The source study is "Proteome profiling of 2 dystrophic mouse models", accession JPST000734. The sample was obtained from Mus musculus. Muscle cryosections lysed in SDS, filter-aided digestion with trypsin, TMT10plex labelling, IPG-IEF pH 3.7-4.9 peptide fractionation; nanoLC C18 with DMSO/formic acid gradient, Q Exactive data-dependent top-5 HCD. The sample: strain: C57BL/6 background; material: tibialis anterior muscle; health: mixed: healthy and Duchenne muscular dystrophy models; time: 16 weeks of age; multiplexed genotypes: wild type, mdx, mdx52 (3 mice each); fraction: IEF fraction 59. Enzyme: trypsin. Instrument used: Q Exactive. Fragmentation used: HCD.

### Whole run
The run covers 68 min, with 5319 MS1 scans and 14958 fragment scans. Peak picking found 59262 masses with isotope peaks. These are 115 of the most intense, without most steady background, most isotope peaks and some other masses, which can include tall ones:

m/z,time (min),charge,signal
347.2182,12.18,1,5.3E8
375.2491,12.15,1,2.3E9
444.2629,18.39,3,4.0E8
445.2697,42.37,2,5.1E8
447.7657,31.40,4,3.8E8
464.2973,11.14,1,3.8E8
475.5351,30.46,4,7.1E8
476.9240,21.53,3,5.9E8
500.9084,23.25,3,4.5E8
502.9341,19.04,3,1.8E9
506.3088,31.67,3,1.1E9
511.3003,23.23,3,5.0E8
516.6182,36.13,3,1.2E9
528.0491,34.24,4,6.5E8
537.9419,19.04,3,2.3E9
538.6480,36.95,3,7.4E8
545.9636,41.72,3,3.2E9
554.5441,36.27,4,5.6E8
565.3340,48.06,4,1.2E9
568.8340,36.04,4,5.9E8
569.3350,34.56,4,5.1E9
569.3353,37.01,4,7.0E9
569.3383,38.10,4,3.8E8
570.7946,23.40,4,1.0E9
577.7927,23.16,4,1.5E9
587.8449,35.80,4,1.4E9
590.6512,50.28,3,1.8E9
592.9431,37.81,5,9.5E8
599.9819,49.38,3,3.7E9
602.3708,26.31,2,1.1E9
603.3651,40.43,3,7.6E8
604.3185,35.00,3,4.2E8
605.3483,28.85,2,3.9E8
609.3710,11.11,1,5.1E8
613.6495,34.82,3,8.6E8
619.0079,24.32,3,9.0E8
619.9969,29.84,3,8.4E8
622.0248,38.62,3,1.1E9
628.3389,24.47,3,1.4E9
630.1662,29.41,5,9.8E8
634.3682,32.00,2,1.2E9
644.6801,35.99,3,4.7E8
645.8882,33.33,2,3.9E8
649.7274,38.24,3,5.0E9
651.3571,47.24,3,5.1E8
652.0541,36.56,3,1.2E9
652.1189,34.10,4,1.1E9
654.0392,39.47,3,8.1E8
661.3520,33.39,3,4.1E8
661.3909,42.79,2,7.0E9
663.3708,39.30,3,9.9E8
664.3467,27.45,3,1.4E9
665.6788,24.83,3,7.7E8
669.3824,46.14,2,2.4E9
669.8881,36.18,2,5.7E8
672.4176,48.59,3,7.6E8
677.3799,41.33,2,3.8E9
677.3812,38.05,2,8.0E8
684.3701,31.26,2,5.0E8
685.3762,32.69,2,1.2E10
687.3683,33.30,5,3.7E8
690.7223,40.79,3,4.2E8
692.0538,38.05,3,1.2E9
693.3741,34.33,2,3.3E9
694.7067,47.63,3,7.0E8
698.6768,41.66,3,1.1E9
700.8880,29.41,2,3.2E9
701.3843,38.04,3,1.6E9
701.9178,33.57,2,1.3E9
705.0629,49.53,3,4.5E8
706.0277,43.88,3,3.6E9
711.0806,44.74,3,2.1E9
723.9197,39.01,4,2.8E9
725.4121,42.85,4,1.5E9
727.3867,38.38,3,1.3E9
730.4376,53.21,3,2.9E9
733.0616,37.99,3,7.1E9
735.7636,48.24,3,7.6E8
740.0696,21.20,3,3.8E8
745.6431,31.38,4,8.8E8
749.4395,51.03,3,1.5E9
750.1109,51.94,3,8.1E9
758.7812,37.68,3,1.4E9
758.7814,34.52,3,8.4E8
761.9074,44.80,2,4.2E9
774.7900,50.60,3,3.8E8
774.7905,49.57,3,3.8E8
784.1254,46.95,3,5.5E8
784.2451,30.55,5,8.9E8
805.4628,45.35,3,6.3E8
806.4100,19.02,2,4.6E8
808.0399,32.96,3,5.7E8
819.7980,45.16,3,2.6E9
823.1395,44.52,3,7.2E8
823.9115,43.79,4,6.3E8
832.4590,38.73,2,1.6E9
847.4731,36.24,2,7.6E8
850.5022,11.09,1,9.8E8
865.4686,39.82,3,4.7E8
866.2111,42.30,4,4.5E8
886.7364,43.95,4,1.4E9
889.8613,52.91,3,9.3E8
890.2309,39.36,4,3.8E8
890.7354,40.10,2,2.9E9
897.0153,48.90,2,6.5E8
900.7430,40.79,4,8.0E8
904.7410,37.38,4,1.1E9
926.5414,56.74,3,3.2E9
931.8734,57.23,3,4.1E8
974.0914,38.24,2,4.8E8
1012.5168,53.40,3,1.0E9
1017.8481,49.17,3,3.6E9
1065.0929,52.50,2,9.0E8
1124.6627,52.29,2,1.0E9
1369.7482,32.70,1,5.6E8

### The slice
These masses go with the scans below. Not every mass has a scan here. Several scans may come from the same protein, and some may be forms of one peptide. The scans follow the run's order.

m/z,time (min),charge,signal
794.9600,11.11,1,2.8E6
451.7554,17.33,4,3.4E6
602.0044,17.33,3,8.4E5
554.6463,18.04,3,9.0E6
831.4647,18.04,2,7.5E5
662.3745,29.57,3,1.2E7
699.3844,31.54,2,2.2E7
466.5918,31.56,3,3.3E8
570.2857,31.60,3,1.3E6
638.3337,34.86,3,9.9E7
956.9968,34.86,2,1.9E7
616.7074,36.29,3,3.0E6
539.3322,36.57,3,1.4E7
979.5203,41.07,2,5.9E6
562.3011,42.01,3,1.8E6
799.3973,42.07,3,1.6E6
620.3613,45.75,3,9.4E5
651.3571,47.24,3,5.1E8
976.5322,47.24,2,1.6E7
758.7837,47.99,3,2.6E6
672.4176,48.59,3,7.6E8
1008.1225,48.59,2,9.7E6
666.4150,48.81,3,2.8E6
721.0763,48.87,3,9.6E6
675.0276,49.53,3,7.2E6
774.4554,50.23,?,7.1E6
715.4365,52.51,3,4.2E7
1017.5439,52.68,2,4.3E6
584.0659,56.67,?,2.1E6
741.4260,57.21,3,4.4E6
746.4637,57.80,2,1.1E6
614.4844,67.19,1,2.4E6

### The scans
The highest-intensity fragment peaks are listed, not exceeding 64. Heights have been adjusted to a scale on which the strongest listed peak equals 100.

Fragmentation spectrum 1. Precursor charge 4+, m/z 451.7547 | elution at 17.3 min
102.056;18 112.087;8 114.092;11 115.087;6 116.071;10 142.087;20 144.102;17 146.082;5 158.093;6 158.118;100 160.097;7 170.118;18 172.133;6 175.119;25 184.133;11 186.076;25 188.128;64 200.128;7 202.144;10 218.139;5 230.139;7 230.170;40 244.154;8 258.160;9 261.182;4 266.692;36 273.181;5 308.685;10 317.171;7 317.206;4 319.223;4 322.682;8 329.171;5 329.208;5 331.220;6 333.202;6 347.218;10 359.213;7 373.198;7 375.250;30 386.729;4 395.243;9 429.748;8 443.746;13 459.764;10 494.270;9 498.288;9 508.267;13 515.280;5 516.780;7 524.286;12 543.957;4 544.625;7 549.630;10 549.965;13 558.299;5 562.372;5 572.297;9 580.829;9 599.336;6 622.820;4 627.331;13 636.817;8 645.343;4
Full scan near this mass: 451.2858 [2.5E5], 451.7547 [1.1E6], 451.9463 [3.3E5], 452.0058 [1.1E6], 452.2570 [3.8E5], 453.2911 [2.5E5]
Suggested sequence: (tmt)-ERELEEQEK(tmt)R - almost certain
Matched peaks: 230.170 intact tag | 266.692 y2 2+ | 175.119 y1 | 102.056 immonium E | 627.331 b3-NH3 | 508.267 b6 2+ | 443.746 b5 2+ | 524.286 y6 2+ | 459.764 y5 2+ | 572.297 b7 2+ | 498.288 b2-NH3 | 258.160 b2 2+ | 580.829 y7 2+ | 395.243 y4 2+ | 322.682 b3 2+ | 112.087 immonium R-NH3 | 636.817 b8 2+ | 359.213 b1 | 331.220 a1 | 158.093 y1-NH3 | 515.280 y6-H2O 2+ | 386.729 y4-NH3 2+ | 645.343 y8 2+

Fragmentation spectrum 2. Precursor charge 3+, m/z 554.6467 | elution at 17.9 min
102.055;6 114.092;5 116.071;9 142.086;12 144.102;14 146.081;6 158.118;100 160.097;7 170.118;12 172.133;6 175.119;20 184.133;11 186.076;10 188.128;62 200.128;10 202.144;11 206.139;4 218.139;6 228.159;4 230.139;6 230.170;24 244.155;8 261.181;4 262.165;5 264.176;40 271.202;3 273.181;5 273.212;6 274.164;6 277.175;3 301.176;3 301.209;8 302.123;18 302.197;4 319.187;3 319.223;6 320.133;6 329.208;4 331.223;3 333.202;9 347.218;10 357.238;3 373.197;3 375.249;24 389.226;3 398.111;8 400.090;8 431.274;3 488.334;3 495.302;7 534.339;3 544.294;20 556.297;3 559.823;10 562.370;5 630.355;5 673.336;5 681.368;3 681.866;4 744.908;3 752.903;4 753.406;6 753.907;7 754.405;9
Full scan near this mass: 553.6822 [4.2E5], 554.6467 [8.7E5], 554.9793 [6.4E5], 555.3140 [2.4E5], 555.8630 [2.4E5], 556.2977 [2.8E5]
Suggested sequence: (tmt)-AAGDETGAK(tmt)VER - highly likely
Matched peaks: 230.170 intact tag | 175.119 y1 | 544.294 b4 | 559.823 y8 2+ | 301.209 b1 | 495.302 y7 2+ | 102.055 immonium E | 273.212 a1 | 630.355 b9 2+ | 673.336 b5 | 681.866 y11 2+ iso1 | 681.368 y11 2+

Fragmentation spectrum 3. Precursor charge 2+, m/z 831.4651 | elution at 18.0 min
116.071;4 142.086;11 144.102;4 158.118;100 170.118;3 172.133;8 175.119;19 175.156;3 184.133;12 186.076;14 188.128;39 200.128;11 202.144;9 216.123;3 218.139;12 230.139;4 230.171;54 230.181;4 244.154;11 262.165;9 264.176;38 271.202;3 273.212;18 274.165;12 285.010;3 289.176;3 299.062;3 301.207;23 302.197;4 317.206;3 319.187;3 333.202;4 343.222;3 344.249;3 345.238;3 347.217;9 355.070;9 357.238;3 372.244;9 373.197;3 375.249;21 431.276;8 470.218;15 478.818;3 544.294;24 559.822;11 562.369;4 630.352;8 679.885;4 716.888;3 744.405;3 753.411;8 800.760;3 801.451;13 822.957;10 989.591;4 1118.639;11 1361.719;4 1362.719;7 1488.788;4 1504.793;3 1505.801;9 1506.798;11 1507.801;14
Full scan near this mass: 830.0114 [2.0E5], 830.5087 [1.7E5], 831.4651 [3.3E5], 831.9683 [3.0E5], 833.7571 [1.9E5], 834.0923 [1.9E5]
Same neutral mass as scan 2, at another charge and at about the same time. Recurring here: scan 2's b1, b4, b9 2+, y1 and y8 2+.
Suggested sequence: (tmt)-AAGDETGAK(tmt)VER - almost certain
Matched peaks: 230.171 intact tag | 544.294 b4 | 301.207 b1 | 175.119 y1 | 273.212 a1 | 559.822 y8 2+ | 1118.639 y8 | 822.957 parent-NH3 2+ | 372.244 b2 | 630.352 b9 2+ | 989.591 y7 | 1361.719 y11 | 679.885 b10 2+ | 744.405 b11 2+ | 344.249 a2

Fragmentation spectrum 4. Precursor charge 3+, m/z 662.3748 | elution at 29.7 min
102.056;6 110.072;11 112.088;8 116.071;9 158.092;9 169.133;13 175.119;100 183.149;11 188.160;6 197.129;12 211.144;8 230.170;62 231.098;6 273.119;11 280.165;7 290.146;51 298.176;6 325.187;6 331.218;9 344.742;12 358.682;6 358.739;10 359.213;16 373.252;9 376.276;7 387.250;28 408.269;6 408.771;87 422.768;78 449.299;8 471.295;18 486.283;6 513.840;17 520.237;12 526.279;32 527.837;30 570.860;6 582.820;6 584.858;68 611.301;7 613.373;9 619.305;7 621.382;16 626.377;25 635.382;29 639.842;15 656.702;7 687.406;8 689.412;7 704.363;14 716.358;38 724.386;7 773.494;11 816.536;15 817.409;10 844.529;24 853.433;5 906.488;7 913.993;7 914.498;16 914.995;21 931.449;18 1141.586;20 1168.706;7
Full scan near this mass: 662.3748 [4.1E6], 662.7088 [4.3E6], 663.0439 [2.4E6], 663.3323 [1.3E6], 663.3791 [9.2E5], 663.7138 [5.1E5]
Suggested sequence: (tmt)-EK(tmt)GAPLNTPVTEDR - almost certain
Matched peaks: 175.119 y1 | 422.768 b4 2+ | 584.858 b7 2+ | 230.170 intact tag | 290.146 y2 | 716.358 y6 | 527.837 b6 2+ | 635.382 b8 2+ | 387.250 b3 2+ | 626.377 b8-H2O 2+ | 844.529 b4 | 1141.586 y10 | 471.295 b5 2+ | 931.449 y8 | 359.213 b1 | 816.536 a4 | 169.133 int(PV-CO) | 520.237 y4 | 197.129 int(PV) | 273.119 y2-NH3 | 773.494 b3 | 183.149 int(PL-CO) | 358.739 b2 2+ | 817.409 y7 | 158.092 y1-NH3 | 331.218 a1 | 112.088 immonium R-NH3 | 211.144 int(PL) | 280.165 int(TPV-H2O) | 656.702 parent-NH3 3+ | 1168.706 b7 | 619.305 y5 | 325.187 int(PLN) | 298.176 int(TPV) | 231.098 int(TE) | 102.056 immonium E | 358.682 y6 2+

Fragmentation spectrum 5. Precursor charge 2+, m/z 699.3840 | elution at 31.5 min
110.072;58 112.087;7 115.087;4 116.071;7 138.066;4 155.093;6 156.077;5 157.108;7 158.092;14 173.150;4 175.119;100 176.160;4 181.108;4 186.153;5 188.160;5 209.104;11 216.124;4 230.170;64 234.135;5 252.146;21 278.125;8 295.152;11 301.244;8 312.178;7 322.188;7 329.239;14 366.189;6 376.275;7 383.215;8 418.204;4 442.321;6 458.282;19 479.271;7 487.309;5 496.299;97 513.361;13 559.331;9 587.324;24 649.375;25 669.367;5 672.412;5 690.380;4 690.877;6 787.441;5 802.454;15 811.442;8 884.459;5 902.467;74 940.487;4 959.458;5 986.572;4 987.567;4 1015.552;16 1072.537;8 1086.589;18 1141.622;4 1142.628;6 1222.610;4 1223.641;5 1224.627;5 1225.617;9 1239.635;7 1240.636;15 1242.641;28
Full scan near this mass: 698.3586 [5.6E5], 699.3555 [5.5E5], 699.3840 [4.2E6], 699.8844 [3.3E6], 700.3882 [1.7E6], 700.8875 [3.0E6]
Suggested sequence: (tmt)-K(succ)ELSDIAHR - highly likely
Matched peaks: 175.119 y1 | 496.299 y4 | 902.467 b5 | 230.170 intact tag | 110.072 immonium H | 587.324 b2 | 458.282 b1 | 1086.589 b7 | 1015.552 b6 | 158.092 y1-NH3 | 295.152 y2-NH3 | 209.104 int(AH) | 559.331 a2 | 383.215 y3 | 811.442 y7 | 312.178 y2 | 112.087 immonium R-NH3 | 157.108 y1-H2O | 322.188 int(IAH) | 479.271 y4-NH3 | 366.189 y3-NH3 | 690.877 parent-H2O 2+ iso1 | 884.459 b5-H2O | 787.441 b4 | 672.412 a3 | 1223.641 b8 | 940.487 y8 | 181.108 int(AH-CO) | 690.380 parent-H2O 2+

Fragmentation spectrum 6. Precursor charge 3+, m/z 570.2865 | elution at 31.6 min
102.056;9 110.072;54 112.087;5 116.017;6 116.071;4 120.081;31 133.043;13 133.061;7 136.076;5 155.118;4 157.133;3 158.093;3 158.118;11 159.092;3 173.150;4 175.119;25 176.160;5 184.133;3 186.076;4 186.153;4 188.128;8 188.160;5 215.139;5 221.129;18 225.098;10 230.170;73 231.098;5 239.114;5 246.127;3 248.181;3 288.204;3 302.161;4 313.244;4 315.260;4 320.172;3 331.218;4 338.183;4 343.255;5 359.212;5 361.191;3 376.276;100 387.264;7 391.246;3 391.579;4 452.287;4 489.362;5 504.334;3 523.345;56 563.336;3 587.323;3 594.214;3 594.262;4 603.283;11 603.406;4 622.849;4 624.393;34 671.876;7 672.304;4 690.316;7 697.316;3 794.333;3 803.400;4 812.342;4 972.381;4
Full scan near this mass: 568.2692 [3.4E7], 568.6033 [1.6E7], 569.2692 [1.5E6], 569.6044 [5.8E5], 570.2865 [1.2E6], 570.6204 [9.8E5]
Suggested sequence: ISHTEEDC(cam)LTFK(tmt) - almost certain
Matched peaks: 376.276 y1 | 230.170 intact tag | 523.345 y2 | 110.072 immonium H | 624.393 y3 | 120.081 immonium F | 133.043 immonium C(cam) | 225.098 int(SH) | 102.056 immonium E | 231.098 int(TE) | 239.114 int(HT) | 215.139 int(LT) | 338.183 b3 | 972.381 b8 | 812.342 b7 | 320.172 b3-H2O | 697.316 b6 | 794.333 b7-H2O

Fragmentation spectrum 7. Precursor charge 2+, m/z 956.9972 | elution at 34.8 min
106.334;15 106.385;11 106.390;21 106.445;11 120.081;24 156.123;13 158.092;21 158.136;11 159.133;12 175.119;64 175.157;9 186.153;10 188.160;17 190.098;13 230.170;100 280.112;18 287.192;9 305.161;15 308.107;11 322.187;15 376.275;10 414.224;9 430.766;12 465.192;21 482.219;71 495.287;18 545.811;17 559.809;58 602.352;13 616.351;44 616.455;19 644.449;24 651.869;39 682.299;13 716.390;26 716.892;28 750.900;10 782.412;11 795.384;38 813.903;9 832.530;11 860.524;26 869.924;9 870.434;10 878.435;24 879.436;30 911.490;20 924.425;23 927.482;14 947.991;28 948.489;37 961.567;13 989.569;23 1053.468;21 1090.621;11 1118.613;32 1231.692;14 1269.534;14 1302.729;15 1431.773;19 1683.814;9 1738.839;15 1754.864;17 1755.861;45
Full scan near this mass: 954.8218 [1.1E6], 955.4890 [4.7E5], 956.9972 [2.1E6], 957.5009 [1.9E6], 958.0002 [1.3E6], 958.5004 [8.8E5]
Suggested sequence: (tmt)-GK(tmt)SEEELAEC(cam)FR - almost certain
Matched peaks: 230.170 intact tag | 482.219 y3 | 175.119 y1 | 559.809 b6 2+ | 616.351 b7 2+ | 651.869 b8 2+ | 795.384 y6 | 948.489 parent-NH3 2+ | 1118.613 b6 | 716.892 b9 2+ iso1 | 947.991 parent-H2O 2+ | 860.524 b4 | 716.390 b9 2+ | 644.449 b2 | 120.081 immonium F | 989.569 b5 | 924.425 y7 | 465.192 y3-NH3 | 1053.468 y8 | 158.092 y1-NH3 | 1431.773 b9 | 616.455 a2 | 280.112 int(C(cam)F-CO) | 1302.729 b8 | 305.161 y2-NH3 | 322.187 y2 | 1269.534 y10 | 1231.692 b7 | 961.567 a5 | 682.299 y5 | 308.107 int(C(cam)F) | 832.530 a4 | 1090.621 a6 | 813.903 y11 2+ | 287.192 b1

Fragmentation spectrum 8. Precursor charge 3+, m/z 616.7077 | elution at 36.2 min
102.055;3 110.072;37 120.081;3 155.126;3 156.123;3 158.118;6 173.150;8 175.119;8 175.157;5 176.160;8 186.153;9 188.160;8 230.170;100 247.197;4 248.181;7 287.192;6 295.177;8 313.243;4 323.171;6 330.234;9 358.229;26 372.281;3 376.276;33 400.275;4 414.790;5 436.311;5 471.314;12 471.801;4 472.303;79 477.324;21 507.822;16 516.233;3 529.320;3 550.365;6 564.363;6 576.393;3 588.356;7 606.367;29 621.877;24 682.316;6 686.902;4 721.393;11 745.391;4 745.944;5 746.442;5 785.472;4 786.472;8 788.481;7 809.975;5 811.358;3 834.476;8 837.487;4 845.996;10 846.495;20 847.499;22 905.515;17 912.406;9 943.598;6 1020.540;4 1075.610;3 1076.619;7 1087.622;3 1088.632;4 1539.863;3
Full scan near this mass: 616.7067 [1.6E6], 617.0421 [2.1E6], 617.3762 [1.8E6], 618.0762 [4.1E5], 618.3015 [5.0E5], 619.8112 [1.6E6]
Suggested sequence: (tmt)-QLK(tmt)DAIDETK(tmt) - almost certain
Matched peaks: 230.170 intact tag | 472.303 b4 2+ | 376.276 y1 | 606.367 y3 | 358.229 b1 | 621.877 b7 2+ | 477.324 y2 | 905.515 y6 | 507.822 b5 2+ | 471.314 b2 | 721.393 y4 | 330.234 a1 | 295.177 y3-NH3 2+ | 834.476 y5 | 588.356 y3-H2O | 943.598 b4 | 564.363 b6 2+ | 414.790 b3 2+ | 746.442 y9 2+ iso1 | 745.944 y9 2+ | 1020.540 y7 | 102.055 immonium E

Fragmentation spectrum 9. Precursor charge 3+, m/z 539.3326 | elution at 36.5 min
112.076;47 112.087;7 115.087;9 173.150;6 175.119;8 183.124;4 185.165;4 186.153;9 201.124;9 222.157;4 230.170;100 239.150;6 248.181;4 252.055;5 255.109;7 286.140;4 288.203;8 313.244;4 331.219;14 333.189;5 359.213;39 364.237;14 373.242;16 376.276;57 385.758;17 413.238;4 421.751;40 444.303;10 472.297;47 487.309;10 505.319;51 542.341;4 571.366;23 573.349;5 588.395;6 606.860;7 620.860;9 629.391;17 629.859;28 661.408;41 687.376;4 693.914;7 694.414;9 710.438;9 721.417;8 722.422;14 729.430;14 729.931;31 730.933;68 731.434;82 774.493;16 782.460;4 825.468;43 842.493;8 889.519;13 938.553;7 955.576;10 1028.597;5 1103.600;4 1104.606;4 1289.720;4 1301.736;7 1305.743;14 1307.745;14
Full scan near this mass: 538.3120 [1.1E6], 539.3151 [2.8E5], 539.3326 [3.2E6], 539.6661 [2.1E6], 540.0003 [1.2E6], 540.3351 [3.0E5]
Suggested sequence: (tmt)-ELQELLREK(tmt) - almost certain
Matched peaks: 230.170 intact tag | 376.276 y1 | 505.319 y2 | 472.297 b2 | 825.468 b5-NH3 | 661.408 y3 | 359.213 b1 | 629.391 y8 2+ | 774.493 y4 | 331.219 y3 2+ | 444.303 y5 2+ | 487.309 y2-H2O | 955.576 b6 | 620.860 b8 2+ | 842.493 b5 | 938.553 b6-NH3 | 112.087 immonium R-NH3

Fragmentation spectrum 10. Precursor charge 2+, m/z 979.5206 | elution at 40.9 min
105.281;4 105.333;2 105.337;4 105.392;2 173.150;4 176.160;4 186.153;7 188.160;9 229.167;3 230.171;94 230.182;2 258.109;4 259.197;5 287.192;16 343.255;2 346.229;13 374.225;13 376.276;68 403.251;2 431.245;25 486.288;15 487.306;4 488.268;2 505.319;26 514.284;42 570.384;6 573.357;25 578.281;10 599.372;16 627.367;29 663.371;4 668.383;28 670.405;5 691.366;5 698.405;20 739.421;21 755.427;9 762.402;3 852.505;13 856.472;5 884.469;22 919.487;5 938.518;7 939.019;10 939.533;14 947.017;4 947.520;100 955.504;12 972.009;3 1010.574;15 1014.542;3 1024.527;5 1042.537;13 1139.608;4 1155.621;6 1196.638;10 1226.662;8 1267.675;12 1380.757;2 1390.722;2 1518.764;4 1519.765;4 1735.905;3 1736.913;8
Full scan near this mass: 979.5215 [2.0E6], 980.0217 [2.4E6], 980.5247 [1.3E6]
Suggested sequence: (tmt)-GSGM(ox)IAGEASLAYEK(tmt) - almost certain
Matched peaks: 947.520 parent-CH4SO 2+ | 230.171 intact tag | 376.276 y1 | 514.284 b4-CH4SO | 627.367 b5-CH4SO | 668.383 y3 | 505.319 y2 | 431.245 b3 | 884.469 b8-CH4SO | 739.421 y4 | 698.405 b6-CH4SO | 287.192 b1 | 1010.574 y7 | 939.533 y6 | 1042.537 b10-CH4SO | 346.229 a2 | 852.505 y5 | 374.225 b2 | 1267.675 y10 | 955.504 b9-CH4SO | 578.281 b4 | 1196.638 y9 | 755.427 b7-CH4SO | 1226.662 b12-CH4SO | 1155.621 b11-CH4SO | 691.366 b5 | 259.197 a1 | 1519.765 b14-CH4SO iso1 | 1518.764 b14-CH4SO | 663.371 a5 | 487.306 y2-H2O | 1139.608 y8 | 258.109 int(AGE) | 762.402 b6 | 1380.757 y11 | 403.251 a3

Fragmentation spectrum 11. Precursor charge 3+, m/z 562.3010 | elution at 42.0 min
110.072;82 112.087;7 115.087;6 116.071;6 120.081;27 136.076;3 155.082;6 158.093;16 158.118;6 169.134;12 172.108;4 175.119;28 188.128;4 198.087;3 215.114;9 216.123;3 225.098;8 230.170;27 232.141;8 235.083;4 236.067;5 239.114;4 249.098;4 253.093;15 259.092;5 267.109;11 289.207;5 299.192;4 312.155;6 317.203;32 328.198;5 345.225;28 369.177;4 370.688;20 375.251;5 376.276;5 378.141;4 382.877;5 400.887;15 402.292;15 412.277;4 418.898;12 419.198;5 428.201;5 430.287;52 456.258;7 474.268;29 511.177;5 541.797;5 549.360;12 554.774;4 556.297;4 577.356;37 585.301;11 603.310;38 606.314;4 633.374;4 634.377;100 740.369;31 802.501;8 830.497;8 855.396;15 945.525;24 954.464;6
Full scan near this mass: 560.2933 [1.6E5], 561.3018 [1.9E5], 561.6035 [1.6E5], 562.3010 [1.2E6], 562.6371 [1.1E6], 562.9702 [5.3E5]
Suggested sequence: (tmt)-SLFGPVDHEELGR - almost certain
Matched peaks: 634.377 b4 | 110.072 immonium H | 430.287 b2 | 603.310 y5 | 577.356 b3 | 317.203 b1 | 740.369 y6 | 474.268 y4 | 175.119 y1 | 345.225 y3 | 230.170 intact tag | 120.081 immonium F | 945.525 b7 | 370.688 y6 2+ | 158.093 y1-NH3 | 855.396 y7 | 402.292 a2 | 253.093 int(DH) | 549.360 a3 | 585.301 y5-H2O | 267.109 int(HE) | 215.114 y2-NH3 | 802.501 a6 | 232.141 y2 | 225.098 int(DH-CO) | 830.497 b6 | 112.087 immonium R-NH3 | 456.258 y4-H2O | 954.464 y8 | 312.155 int(PVD) | 155.082 int(GP) | 511.177 int(DHEE) | 328.198 y3-NH3 | 541.797 b8 2+ | 259.092 int(EE) | 419.198 y7-H2O 2+ | 289.207 a1 | 428.201 y7 2+ | 239.114 int(HE-CO) | 412.277 b2-H2O | 249.098 int(HE-H2O) | 606.314 b9 2+ | 554.774 y10 2+ | 556.297 parent-H2O 3+ | 369.177 int(GPVD)

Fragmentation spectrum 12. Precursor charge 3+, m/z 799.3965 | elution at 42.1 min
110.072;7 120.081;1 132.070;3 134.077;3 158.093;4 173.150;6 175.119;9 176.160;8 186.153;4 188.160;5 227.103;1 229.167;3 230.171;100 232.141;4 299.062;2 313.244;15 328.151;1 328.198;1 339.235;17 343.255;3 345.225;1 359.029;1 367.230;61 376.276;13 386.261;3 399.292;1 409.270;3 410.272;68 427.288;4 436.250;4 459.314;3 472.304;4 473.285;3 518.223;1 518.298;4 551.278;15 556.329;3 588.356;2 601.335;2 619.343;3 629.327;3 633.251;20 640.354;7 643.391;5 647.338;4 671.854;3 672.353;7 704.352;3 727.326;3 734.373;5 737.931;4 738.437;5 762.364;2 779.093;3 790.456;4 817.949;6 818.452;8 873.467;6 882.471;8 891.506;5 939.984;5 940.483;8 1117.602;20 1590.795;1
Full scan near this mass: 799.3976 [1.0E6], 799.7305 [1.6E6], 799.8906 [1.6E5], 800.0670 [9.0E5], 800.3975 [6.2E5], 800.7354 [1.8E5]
Suggested sequence: (tmt)-HC(triox)DEC(cam)K(tmt)PETFGLQLGR - highly likely
Matched peaks: 230.171 intact tag | 367.230 b1 | 1117.602 y10 | 633.251 b3 | 339.235 a1 | 175.119 y1 | 882.471 y13 2+ | 818.452 y12 2+ iso1 | 940.483 y14 2+ iso1 | 110.072 immonium H | 817.949 y12 2+ | 873.467 y13-H2O 2+ | 643.391 y6 | 891.506 y8 | 939.984 y14 2+ | 738.437 y11 2+ iso1 | 158.093 y1-NH3 | 790.456 y7 | 647.338 int(EC(cam)K(tmt)) | 737.931 y11 2+ | 232.141 y2 | 473.285 y4 | 629.327 int(EC(cam)K(tmt)-H2O) | 762.364 int(DEC(cam)K(tmt)) | 120.081 immonium F | 518.223 b2 | 345.225 y3 | 328.151 int(PET) | 328.198 y3-NH3

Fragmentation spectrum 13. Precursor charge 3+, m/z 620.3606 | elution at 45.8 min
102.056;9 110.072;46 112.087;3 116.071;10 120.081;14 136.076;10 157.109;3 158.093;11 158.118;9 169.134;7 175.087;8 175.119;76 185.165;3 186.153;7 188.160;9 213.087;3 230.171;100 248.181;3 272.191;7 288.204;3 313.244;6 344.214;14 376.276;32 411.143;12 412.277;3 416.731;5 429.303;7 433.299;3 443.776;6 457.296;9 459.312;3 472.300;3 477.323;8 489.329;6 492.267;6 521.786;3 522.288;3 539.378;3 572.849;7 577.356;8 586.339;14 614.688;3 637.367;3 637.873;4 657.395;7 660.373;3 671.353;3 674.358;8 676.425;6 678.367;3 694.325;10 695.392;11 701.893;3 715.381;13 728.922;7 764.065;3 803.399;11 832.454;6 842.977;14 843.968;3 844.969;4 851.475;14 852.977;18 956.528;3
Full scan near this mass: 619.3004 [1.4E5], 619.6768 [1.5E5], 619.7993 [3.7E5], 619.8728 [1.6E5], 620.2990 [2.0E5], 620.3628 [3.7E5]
Suggested sequence: (tmt)-NLEELQK(tmt)E(me)IDR - highly likely; else (tmt)-NLEELQK(tmt)EID(me)R - less likely
Matched peaks (first sequence): 230.171 intact tag | 175.119 y1 | 344.214 b1 | 586.339 b3 | 842.977 b10 2+ | 715.381 b4 | 158.093 y1-NH3 | 102.056 immonium E | 457.296 b2 | 572.849 y7 2+ | 429.303 a2 | 657.395 b7 2+ | 728.922 b8 2+ | 637.873 y8 2+ iso1 | 956.528 b6 | 157.109 y1-H2O | 112.087 immonium R-NH3 | 614.688 parent-NH3 3+ | 701.893 y9 2+ | 637.367 y8 2+

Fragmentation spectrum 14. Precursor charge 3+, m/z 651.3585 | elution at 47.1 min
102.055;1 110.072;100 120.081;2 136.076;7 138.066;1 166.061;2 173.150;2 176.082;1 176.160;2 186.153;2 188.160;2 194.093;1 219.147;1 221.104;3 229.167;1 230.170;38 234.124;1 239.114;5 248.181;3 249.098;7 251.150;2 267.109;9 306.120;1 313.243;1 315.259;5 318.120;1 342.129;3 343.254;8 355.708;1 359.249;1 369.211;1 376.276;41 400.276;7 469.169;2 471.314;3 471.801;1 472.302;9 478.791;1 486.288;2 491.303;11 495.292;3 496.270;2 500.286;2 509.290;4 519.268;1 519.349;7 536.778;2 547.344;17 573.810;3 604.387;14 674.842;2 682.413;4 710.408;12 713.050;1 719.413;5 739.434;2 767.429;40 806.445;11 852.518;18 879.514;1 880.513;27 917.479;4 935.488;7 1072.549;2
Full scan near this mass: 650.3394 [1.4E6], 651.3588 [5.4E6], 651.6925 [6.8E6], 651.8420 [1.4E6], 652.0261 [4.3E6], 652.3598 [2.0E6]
Suggested sequence: (tmt)-LGFYGLHESDLDK(tmt) - almost certain
Matched peaks: 110.072 immonium H | 376.276 y1 | 767.429 b5 | 230.170 intact tag | 880.513 b6 | 852.518 a6 | 547.344 b3 | 604.387 y3 | 710.408 b4 | 806.445 y5 | 491.303 y2 | 267.109 int(HE) | 343.254 b1 | 136.076 immonium Y | 519.349 a3 | 400.276 b2 | 249.098 int(HE-H2O) | 935.488 y6 | 719.413 y4 | 315.259 a1 | 239.114 int(HE-CO) | 682.413 a4 | 509.290 b7 2+ | 917.479 y6-H2O | 573.810 b8 2+ | 469.169 int(HESD) | 251.150 int(LH) | 674.842 b10 2+ | 500.286 b7-H2O 2+ | 536.778 y7 2+ | 1072.549 y7 | 120.081 immonium F | 739.434 a5 | 359.249 y1-NH3 | 102.055 immonium E

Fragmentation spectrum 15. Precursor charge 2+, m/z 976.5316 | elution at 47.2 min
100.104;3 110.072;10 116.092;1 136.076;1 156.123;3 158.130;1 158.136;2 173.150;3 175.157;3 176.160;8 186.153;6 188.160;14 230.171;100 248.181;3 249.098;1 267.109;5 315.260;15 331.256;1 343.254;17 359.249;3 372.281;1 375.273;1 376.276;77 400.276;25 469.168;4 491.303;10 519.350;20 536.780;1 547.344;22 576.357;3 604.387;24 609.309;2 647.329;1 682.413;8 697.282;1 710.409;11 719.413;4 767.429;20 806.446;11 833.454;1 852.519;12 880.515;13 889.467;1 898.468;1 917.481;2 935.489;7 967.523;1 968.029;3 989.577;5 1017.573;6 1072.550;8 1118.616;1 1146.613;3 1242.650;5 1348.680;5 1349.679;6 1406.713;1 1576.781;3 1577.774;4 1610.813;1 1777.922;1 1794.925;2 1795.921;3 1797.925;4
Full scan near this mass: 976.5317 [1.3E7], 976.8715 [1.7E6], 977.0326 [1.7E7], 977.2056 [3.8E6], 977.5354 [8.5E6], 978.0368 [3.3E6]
Same neutral mass as scan 14, in a different charge state and at about the same time. Recurring here: that scan's y1, y2, y3, y4, y5, y6, y7 and y7 2+.
Suggested sequence: (tmt)-LGFYGLHESDLDK(tmt) - almost certain
Matched peaks: 230.171 intact tag | 376.276 y1 | 400.276 b2 | 604.387 y3 | 547.344 b3 | 519.350 a3 | 767.429 b5 | 343.254 b1 | 315.260 a1 | 880.515 b6 | 852.519 a6 | 710.409 b4 | 806.446 y5 | 110.072 immonium H | 491.303 y2 | 1072.550 y7 | 682.413 a4 | 935.489 y6 | 1017.573 b7 | 1349.679 b10 iso1 | 1348.680 b10 | 267.109 int(HE) | 989.577 a7 | 1242.650 y9 | 1577.774 b12 iso1 | 469.168 int(HESD) | 719.413 y4 | 1576.781 b12 | 1146.613 b8 | 359.249 y1-NH3 | 968.029 parent-H2O 2+ iso1 | 917.481 y6-H2O | 136.076 immonium Y | 967.523 parent-H2O 2+ | 249.098 int(HE-H2O) | 372.281 a2 | 1118.616 a8 | 536.780 y7 2+

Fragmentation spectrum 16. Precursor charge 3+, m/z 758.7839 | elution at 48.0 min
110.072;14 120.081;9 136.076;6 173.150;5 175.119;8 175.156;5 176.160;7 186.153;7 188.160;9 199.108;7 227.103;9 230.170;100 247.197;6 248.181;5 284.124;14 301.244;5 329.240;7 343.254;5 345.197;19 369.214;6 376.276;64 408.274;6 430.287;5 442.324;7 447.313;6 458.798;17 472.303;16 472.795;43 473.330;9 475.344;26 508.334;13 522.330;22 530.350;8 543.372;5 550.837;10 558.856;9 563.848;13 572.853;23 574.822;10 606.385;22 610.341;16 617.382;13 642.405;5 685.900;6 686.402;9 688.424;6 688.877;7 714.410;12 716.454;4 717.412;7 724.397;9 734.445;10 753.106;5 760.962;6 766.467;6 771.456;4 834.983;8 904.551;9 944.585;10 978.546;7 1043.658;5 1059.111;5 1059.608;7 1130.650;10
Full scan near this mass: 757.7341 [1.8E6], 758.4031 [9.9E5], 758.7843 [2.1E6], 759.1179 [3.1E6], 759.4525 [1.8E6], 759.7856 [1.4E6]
Suggested sequence: (tmt)-DLK(tmt)EVTPEGLQMVK(tmt) - almost certain
Matched peaks: 230.170 intact tag | 376.276 y1 | 472.795 b4 2+ | 475.344 y2 | 572.853 b6 2+ | 522.330 b5 2+ | 606.385 y3 | 345.197 b1 | 284.124 int(PEG) | 563.848 b6-H2O 2+ | 714.410 b9 2+ | 944.585 b4 | 734.445 y4 | 1130.650 y8 | 227.103 int(PE) | 686.402 b8 2+ iso1 | 904.551 y6 | 834.983 b11 2+ | 199.108 int(TP) | 717.412 y4-NH3 | 685.900 b8 2+ | 408.274 b3 2+ | 430.287 a2 | 753.106 parent-NH3 3+ | 1043.658 b5

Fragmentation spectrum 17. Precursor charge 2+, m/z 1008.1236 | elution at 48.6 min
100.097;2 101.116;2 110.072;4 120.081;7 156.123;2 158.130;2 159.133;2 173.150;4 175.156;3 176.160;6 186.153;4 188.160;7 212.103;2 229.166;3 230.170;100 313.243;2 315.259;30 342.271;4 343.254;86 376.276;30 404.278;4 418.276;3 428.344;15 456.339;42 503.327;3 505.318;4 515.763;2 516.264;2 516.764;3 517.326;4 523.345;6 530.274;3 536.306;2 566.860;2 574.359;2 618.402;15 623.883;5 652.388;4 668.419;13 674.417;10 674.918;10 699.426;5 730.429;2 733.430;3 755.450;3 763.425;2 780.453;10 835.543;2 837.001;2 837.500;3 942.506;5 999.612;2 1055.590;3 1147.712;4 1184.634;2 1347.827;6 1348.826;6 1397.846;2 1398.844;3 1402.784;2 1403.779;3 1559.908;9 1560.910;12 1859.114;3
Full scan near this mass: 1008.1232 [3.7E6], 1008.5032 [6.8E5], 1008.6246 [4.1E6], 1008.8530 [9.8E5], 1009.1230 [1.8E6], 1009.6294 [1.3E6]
Suggested sequence: (tmt)-LIPDSIGK(tmt)DIEK(tmt) - almost certain
Matched peaks: 230.170 intact tag | 343.254 b1 | 456.339 b2 | 315.259 a1 | 376.276 y1 | 618.402 y3 | 428.344 a2 | 668.419 b4 | 1560.910 y10 iso1 | 674.918 y8 2+ iso1 | 674.417 y8 2+ | 780.453 y10 2+ | 1559.908 y10 | 1348.826 y8 iso1 | 1347.827 y8 | 699.426 b9 2+ | 505.318 y2 | 1147.712 y6 | 837.500 y11 2+ iso1 | 733.430 y4 | 1398.844 b9 iso1 | 755.450 b5 | 999.612 parent-NH3 2+ | 574.359 y6 2+ | 1397.846 b9 | 837.001 y11 2+

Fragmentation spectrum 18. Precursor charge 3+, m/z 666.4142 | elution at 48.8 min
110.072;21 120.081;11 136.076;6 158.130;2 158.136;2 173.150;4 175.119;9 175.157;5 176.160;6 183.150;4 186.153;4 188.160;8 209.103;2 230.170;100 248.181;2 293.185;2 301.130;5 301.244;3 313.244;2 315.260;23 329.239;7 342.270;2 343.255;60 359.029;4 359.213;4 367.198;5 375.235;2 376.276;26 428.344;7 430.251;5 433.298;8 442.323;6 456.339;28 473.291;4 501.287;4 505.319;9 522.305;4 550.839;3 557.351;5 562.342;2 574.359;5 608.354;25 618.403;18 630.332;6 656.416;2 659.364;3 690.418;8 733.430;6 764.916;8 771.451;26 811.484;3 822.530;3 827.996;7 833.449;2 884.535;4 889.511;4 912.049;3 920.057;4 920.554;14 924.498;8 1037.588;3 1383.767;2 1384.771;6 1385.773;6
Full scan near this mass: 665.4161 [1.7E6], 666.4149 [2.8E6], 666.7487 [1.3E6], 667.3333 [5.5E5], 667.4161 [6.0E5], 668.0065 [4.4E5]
Against scan 17, this peptide measures about 18.01 Da lighter. Recurring here: scan 17's b1, b2, y1, y2, y3, y4 and y6 2+. Shifted by that mass, divided by the ion's charge: that scan's b9 2+ to 690.418, y10 2+ to 771.451, y11 2+ to 827.996.
Suggested sequence: (tmt)-LIPD(-h2o)SIGK(tmt)DIEK(tmt) - more likely than not; else (tmt)-LIPDS(-h2o)IGK(tmt)DIEK(tmt) - less likely
Matched peaks (first sequence): 230.170 intact tag | 343.255 b1 | 456.339 b2 | 376.276 y1 | 771.451 y10 2+ | 315.260 a1 | 618.403 y3 | 505.319 y2 | 690.418 b9 2+ | 428.344 a2 | 827.996 y11 2+ | 733.430 y4 | 574.359 y6 2+ | 811.484 b11 2+

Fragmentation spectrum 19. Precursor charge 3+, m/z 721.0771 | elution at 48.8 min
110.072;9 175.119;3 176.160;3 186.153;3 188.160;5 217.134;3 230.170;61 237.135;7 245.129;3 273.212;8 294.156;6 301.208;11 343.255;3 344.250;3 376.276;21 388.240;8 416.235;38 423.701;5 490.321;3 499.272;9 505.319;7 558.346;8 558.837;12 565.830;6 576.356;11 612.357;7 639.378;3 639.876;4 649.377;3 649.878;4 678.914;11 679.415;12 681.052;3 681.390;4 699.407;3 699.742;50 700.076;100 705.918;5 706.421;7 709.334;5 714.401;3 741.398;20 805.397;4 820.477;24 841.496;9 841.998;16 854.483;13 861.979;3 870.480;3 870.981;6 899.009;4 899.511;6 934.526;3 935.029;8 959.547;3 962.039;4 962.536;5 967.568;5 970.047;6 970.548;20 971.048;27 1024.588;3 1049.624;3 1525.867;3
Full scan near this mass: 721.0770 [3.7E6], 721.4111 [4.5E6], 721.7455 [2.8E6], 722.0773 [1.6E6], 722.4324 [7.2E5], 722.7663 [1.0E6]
Suggested sequence: (tmt)-ADM(ox)IELLGPRPFAEK(tmt) - almost certain
Matched peaks: 700.076 parent-CH4SO 3+ iso1 | 230.170 intact tag | 699.742 parent-CH4SO 3+ | 416.235 b2 | 820.477 y5 | 376.276 y1 | 741.398 b5-CH4SO | 854.483 b6-CH4SO | 679.415 y10 2+ iso1 | 678.914 y10 2+ | 576.356 y3 | 301.208 b1 | 499.272 b3-CH4SO | 558.346 y3-H2O | 388.240 a2 | 273.212 a1 | 505.319 y2 | 612.357 b4-CH4SO | 565.830 y8 2+ | 967.568 b7-CH4SO | 805.397 b5 | 1024.588 b8-CH4SO | 959.547 y6-NH3

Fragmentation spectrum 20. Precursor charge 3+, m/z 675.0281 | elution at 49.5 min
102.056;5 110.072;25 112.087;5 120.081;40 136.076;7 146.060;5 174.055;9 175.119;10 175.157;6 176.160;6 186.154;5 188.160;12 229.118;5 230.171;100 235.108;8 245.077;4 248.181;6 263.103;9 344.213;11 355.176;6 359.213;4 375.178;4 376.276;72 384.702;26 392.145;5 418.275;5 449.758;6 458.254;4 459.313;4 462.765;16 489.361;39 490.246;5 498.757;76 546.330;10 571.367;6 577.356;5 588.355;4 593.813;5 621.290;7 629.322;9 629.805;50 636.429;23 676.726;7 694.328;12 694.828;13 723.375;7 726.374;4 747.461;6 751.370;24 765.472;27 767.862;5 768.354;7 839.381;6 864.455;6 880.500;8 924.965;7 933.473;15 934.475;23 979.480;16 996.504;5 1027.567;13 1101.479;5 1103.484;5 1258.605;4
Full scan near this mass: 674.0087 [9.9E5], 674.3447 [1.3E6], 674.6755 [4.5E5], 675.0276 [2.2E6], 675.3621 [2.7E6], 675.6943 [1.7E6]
Suggested sequence: (tmt)-NND(-h2o)GRIDFDEFLK(tmt) - highly likely
Matched peaks: 230.171 intact tag | 498.757 b7 2+ | 376.276 y1 | 629.805 b9 2+ | 120.081 immonium F | 489.361 y2 | 765.472 y4 | 384.702 b5 2+ | 751.370 b5-NH3 | 636.429 y3 | 979.480 b7-NH3 | 694.828 b10 2+ iso1 | 1027.567 y6 | 694.328 b10 2+ | 344.213 b1 | 263.103 int(DF) | 235.108 int(DF-CO) | 880.500 y5 | 621.290 b9-NH3 2+ | 747.461 y4-H2O | 864.455 b6-NH3 | 102.056 immonium E | 996.504 b7 | 392.145 int(FDE) | 112.087 immonium R-NH3 | 490.246 b7-NH3 2+ | 229.118 int(ID) | 767.862 b11 2+ | 1258.605 b9 | 458.254 b2 | 245.077 int(DE)

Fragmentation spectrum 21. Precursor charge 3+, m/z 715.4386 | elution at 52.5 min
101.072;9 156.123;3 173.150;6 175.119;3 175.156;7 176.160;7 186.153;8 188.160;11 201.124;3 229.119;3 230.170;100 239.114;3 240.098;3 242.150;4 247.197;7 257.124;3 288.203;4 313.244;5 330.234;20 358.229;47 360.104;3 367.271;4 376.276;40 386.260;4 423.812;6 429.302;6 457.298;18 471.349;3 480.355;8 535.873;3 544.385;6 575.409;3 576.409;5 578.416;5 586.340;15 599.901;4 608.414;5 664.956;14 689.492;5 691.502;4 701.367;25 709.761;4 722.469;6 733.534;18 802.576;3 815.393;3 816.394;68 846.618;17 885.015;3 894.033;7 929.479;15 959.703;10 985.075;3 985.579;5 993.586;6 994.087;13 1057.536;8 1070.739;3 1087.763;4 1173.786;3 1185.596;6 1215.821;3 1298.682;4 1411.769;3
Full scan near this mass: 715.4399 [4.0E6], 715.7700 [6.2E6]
Suggested sequence: (tmt)-QVEDDIQQLLK(tmt)K(tmt) - almost certain
Matched peaks: 230.170 intact tag | 816.394 b5 | 358.229 b1 | 376.276 y1 | 701.367 b4 | 330.234 a1 | 457.298 b2 | 733.534 y2 | 846.618 y3 | 586.340 b3 | 929.479 b6 | 664.956 y7 2+ | 959.703 y4 | 101.072 immonium Q | 1057.536 b7 | 480.355 y4 2+ | 894.033 y11 2+ | 1185.596 b8 | 544.385 y5 2+ | 429.302 a2 | 423.812 y3 2+ | 722.469 y8 2+ | 608.414 y6 2+ | 599.901 y6-NH3 2+ | 1298.682 b9 | 709.761 parent-NH3 3+ | 1087.763 y5 | 367.271 y2 2+ | 242.150 int(IQ) | 535.873 y5-NH3 2+ | 257.124 int(QQ) | 360.104 int(EDD) | 1411.769 b10 | 1070.739 y5-NH3 | 229.119 int(VE) | 201.124 int(VE-CO) | 471.349 int(LK(tmt)) | 885.015 b11 2+ | 1215.821 y6

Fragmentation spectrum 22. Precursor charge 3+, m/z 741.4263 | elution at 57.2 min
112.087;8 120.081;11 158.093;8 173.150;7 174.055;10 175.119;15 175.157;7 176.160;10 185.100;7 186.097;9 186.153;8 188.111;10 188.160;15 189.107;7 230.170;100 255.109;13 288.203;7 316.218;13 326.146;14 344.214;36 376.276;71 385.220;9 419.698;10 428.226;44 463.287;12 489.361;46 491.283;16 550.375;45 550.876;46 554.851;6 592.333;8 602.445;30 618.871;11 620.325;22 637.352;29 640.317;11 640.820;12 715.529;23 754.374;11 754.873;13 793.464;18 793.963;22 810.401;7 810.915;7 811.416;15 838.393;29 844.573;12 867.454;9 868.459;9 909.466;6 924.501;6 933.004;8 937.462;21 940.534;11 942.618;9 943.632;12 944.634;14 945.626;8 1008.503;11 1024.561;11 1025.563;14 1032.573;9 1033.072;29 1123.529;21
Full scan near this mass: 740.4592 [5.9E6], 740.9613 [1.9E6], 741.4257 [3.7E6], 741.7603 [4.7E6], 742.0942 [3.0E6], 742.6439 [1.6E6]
Suggested sequence: (tmt)-NFEW(diox)VADRVELLLK(tmt) - highly likely
Matched peaks: 230.170 intact tag | 376.276 y1 | 489.361 y2 | 550.876 y7 2+ iso1 | 550.375 y7 2+ | 344.214 b1 | 602.445 y3 | 838.393 b4 | 715.529 y4 | 620.325 b3 | 793.963 y11-NH3 2+ iso1 | 1123.529 b7 | 937.462 b5 | 793.464 y11-NH3 2+ | 491.283 b2 | 944.634 y6 iso1 | 754.873 b10 2+ iso1 | 316.218 a1 | 943.632 y6 | 844.573 y5 | 640.820 b8 2+ iso1 | 463.287 a2 | 640.317 b8 2+ | 120.081 immonium F | 1008.503 b6 | 754.374 b10 2+ | 867.454 b12 2+ | 385.220 int(RVE) | 112.087 immonium R-NH3 | 592.333 a3 | 810.915 b11 2+ | 810.401 a4 | 909.466 a5

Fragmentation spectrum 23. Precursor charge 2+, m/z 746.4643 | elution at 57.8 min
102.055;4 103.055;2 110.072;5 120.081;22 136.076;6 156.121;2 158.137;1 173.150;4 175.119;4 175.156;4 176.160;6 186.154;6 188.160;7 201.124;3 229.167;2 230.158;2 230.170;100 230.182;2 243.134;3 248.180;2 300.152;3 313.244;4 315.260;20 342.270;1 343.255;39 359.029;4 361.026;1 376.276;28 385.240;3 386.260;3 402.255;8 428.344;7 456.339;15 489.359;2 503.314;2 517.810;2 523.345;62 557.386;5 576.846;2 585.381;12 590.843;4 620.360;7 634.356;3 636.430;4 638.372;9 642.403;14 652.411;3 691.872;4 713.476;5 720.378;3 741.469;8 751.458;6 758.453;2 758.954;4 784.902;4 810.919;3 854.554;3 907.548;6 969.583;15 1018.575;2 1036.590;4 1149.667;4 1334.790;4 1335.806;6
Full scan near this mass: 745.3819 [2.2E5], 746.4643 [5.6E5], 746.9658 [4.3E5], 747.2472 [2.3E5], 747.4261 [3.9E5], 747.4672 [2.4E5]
Suggested sequence: (tmt)-LIEGVLDFK(tmt) - almost certain
Matched peaks: 230.170 intact tag | 523.345 y2 | 343.255 b1 | 376.276 y1 | 120.081 immonium F | 315.260 a1 | 456.339 b2 | 969.583 b7 | 642.403 b4 | 585.381 b3 | 638.372 y3 | 741.469 b5 | 428.344 a2 | 620.360 y3-H2O | 751.458 y4 | 907.548 y6 | 713.476 a5 | 557.386 a3 | 102.055 immonium E | 1036.590 y7 | 1149.667 y8 | 854.554 b6 | 243.134 int(IE) | 1018.575 y7-H2O

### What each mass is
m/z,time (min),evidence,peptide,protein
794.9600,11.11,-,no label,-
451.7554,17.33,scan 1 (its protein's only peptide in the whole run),(tmt)-ERELEEQEK(tmt)R,Usp47 (rests on one peptide)
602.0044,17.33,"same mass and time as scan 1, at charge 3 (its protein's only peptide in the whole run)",(tmt)-ERELEEQEK(tmt)R,Usp47 (rests on one peptide)
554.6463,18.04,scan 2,(tmt)-AAGDETGAK(tmt)VER,Rps3a
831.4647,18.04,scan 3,(tmt)-AAGDETGAK(tmt)VER,Rps3a
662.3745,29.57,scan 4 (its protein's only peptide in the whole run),(tmt)-EK(tmt)GAPLNTPVTEDR,Etfdh (rests on one peptide)
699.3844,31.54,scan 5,(tmt)-K(succ)ELSDIAHR,Aldoa
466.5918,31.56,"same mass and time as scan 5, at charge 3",(tmt)-K(succ)ELSDIAHR,Aldoa
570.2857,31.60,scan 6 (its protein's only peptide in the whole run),ISHTEEDC(cam)LTFK(tmt),C3 (rests on one peptide)
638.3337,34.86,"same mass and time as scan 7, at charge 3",(tmt)-GK(tmt)SEEELAEC(cam)FR,Tnnc2
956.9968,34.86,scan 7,(tmt)-GK(tmt)SEEELAEC(cam)FR,Tnnc2
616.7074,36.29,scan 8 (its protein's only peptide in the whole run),(tmt)-QLK(tmt)DAIDETK(tmt),Pla2g7 (rests on one peptide)
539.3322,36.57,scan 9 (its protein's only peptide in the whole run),(tmt)-ELQELLREK(tmt),Golgb1 (rests on one peptide)
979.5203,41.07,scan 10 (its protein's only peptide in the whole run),(tmt)-GSGM(ox)IAGEASLAYEK(tmt),Acacb (rests on one peptide)
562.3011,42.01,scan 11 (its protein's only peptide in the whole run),(tmt)-SLFGPVDHEELGR,Cdkn1c (rests on one peptide)
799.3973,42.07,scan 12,(tmt)-HC(triox)DEC(cam)K(tmt)PETFGLQLGR,Lama2
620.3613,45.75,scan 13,(tmt)-NLEELQK(tmt)E(me)IDR (site uncertain),Lama2
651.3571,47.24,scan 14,(tmt)-LGFYGLHESDLDK(tmt),Ogdh
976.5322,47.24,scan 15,(tmt)-LGFYGLHESDLDK(tmt),Ogdh
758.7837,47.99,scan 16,(tmt)-DLK(tmt)EVTPEGLQMVK(tmt),Paics
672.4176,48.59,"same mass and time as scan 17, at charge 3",(tmt)-LIPDSIGK(tmt)DIEK(tmt),Rps3a
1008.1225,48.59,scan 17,(tmt)-LIPDSIGK(tmt)DIEK(tmt),Rps3a
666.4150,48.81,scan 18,(tmt)-LIPD(-h2o)SIGK(tmt)DIEK(tmt) (site uncertain),Rps3a
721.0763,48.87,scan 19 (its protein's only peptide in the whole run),(tmt)-ADM(ox)IELLGPRPFAEK(tmt),Afg3l1 (rests on one peptide)
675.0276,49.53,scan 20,(tmt)-NND(-h2o)GRIDFDEFLK(tmt),Tnnc2
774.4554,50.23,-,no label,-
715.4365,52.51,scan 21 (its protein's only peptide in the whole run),(tmt)-QVEDDIQQLLK(tmt)K(tmt),Psmc2 (rests on one peptide)
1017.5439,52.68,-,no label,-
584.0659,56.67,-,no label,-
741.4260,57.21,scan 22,(tmt)-NFEW(diox)VADRVELLLK(tmt),Paics
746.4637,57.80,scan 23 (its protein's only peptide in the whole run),(tmt)-LIEGVLDFK(tmt),Crat (rests on one peptide)
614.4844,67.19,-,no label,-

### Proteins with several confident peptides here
- Scans 2, 3, 17 and 18: 2 peptides of Small ribosomal subunit protein eS1 (Rps3a, P97351). These scans cover residues 188-199 and 241-252 of its 264 residues.
- Scans 7 and 20: 2 peptides of Troponin C, skeletal muscle (Tnnc2, P20801). These scans cover residues 90-101 and 142-154 of its 160 residues.
- Scans 12 and 13: 2 peptides of Laminin subunit alpha-2 (Lama2, Q60675). These scans cover residues 943-958 and 1709-1719 of its 3118 residues.
- Scans 16 and 22: 2 peptides of Bifunctional phosphoribosylaminoimidazole carboxylase/phosphoribosylaminoimidazole succinocarboxamide synthetase (Paics, Q9DCL9). These scans cover residues 233-246 and 248-261 of its 425 residues.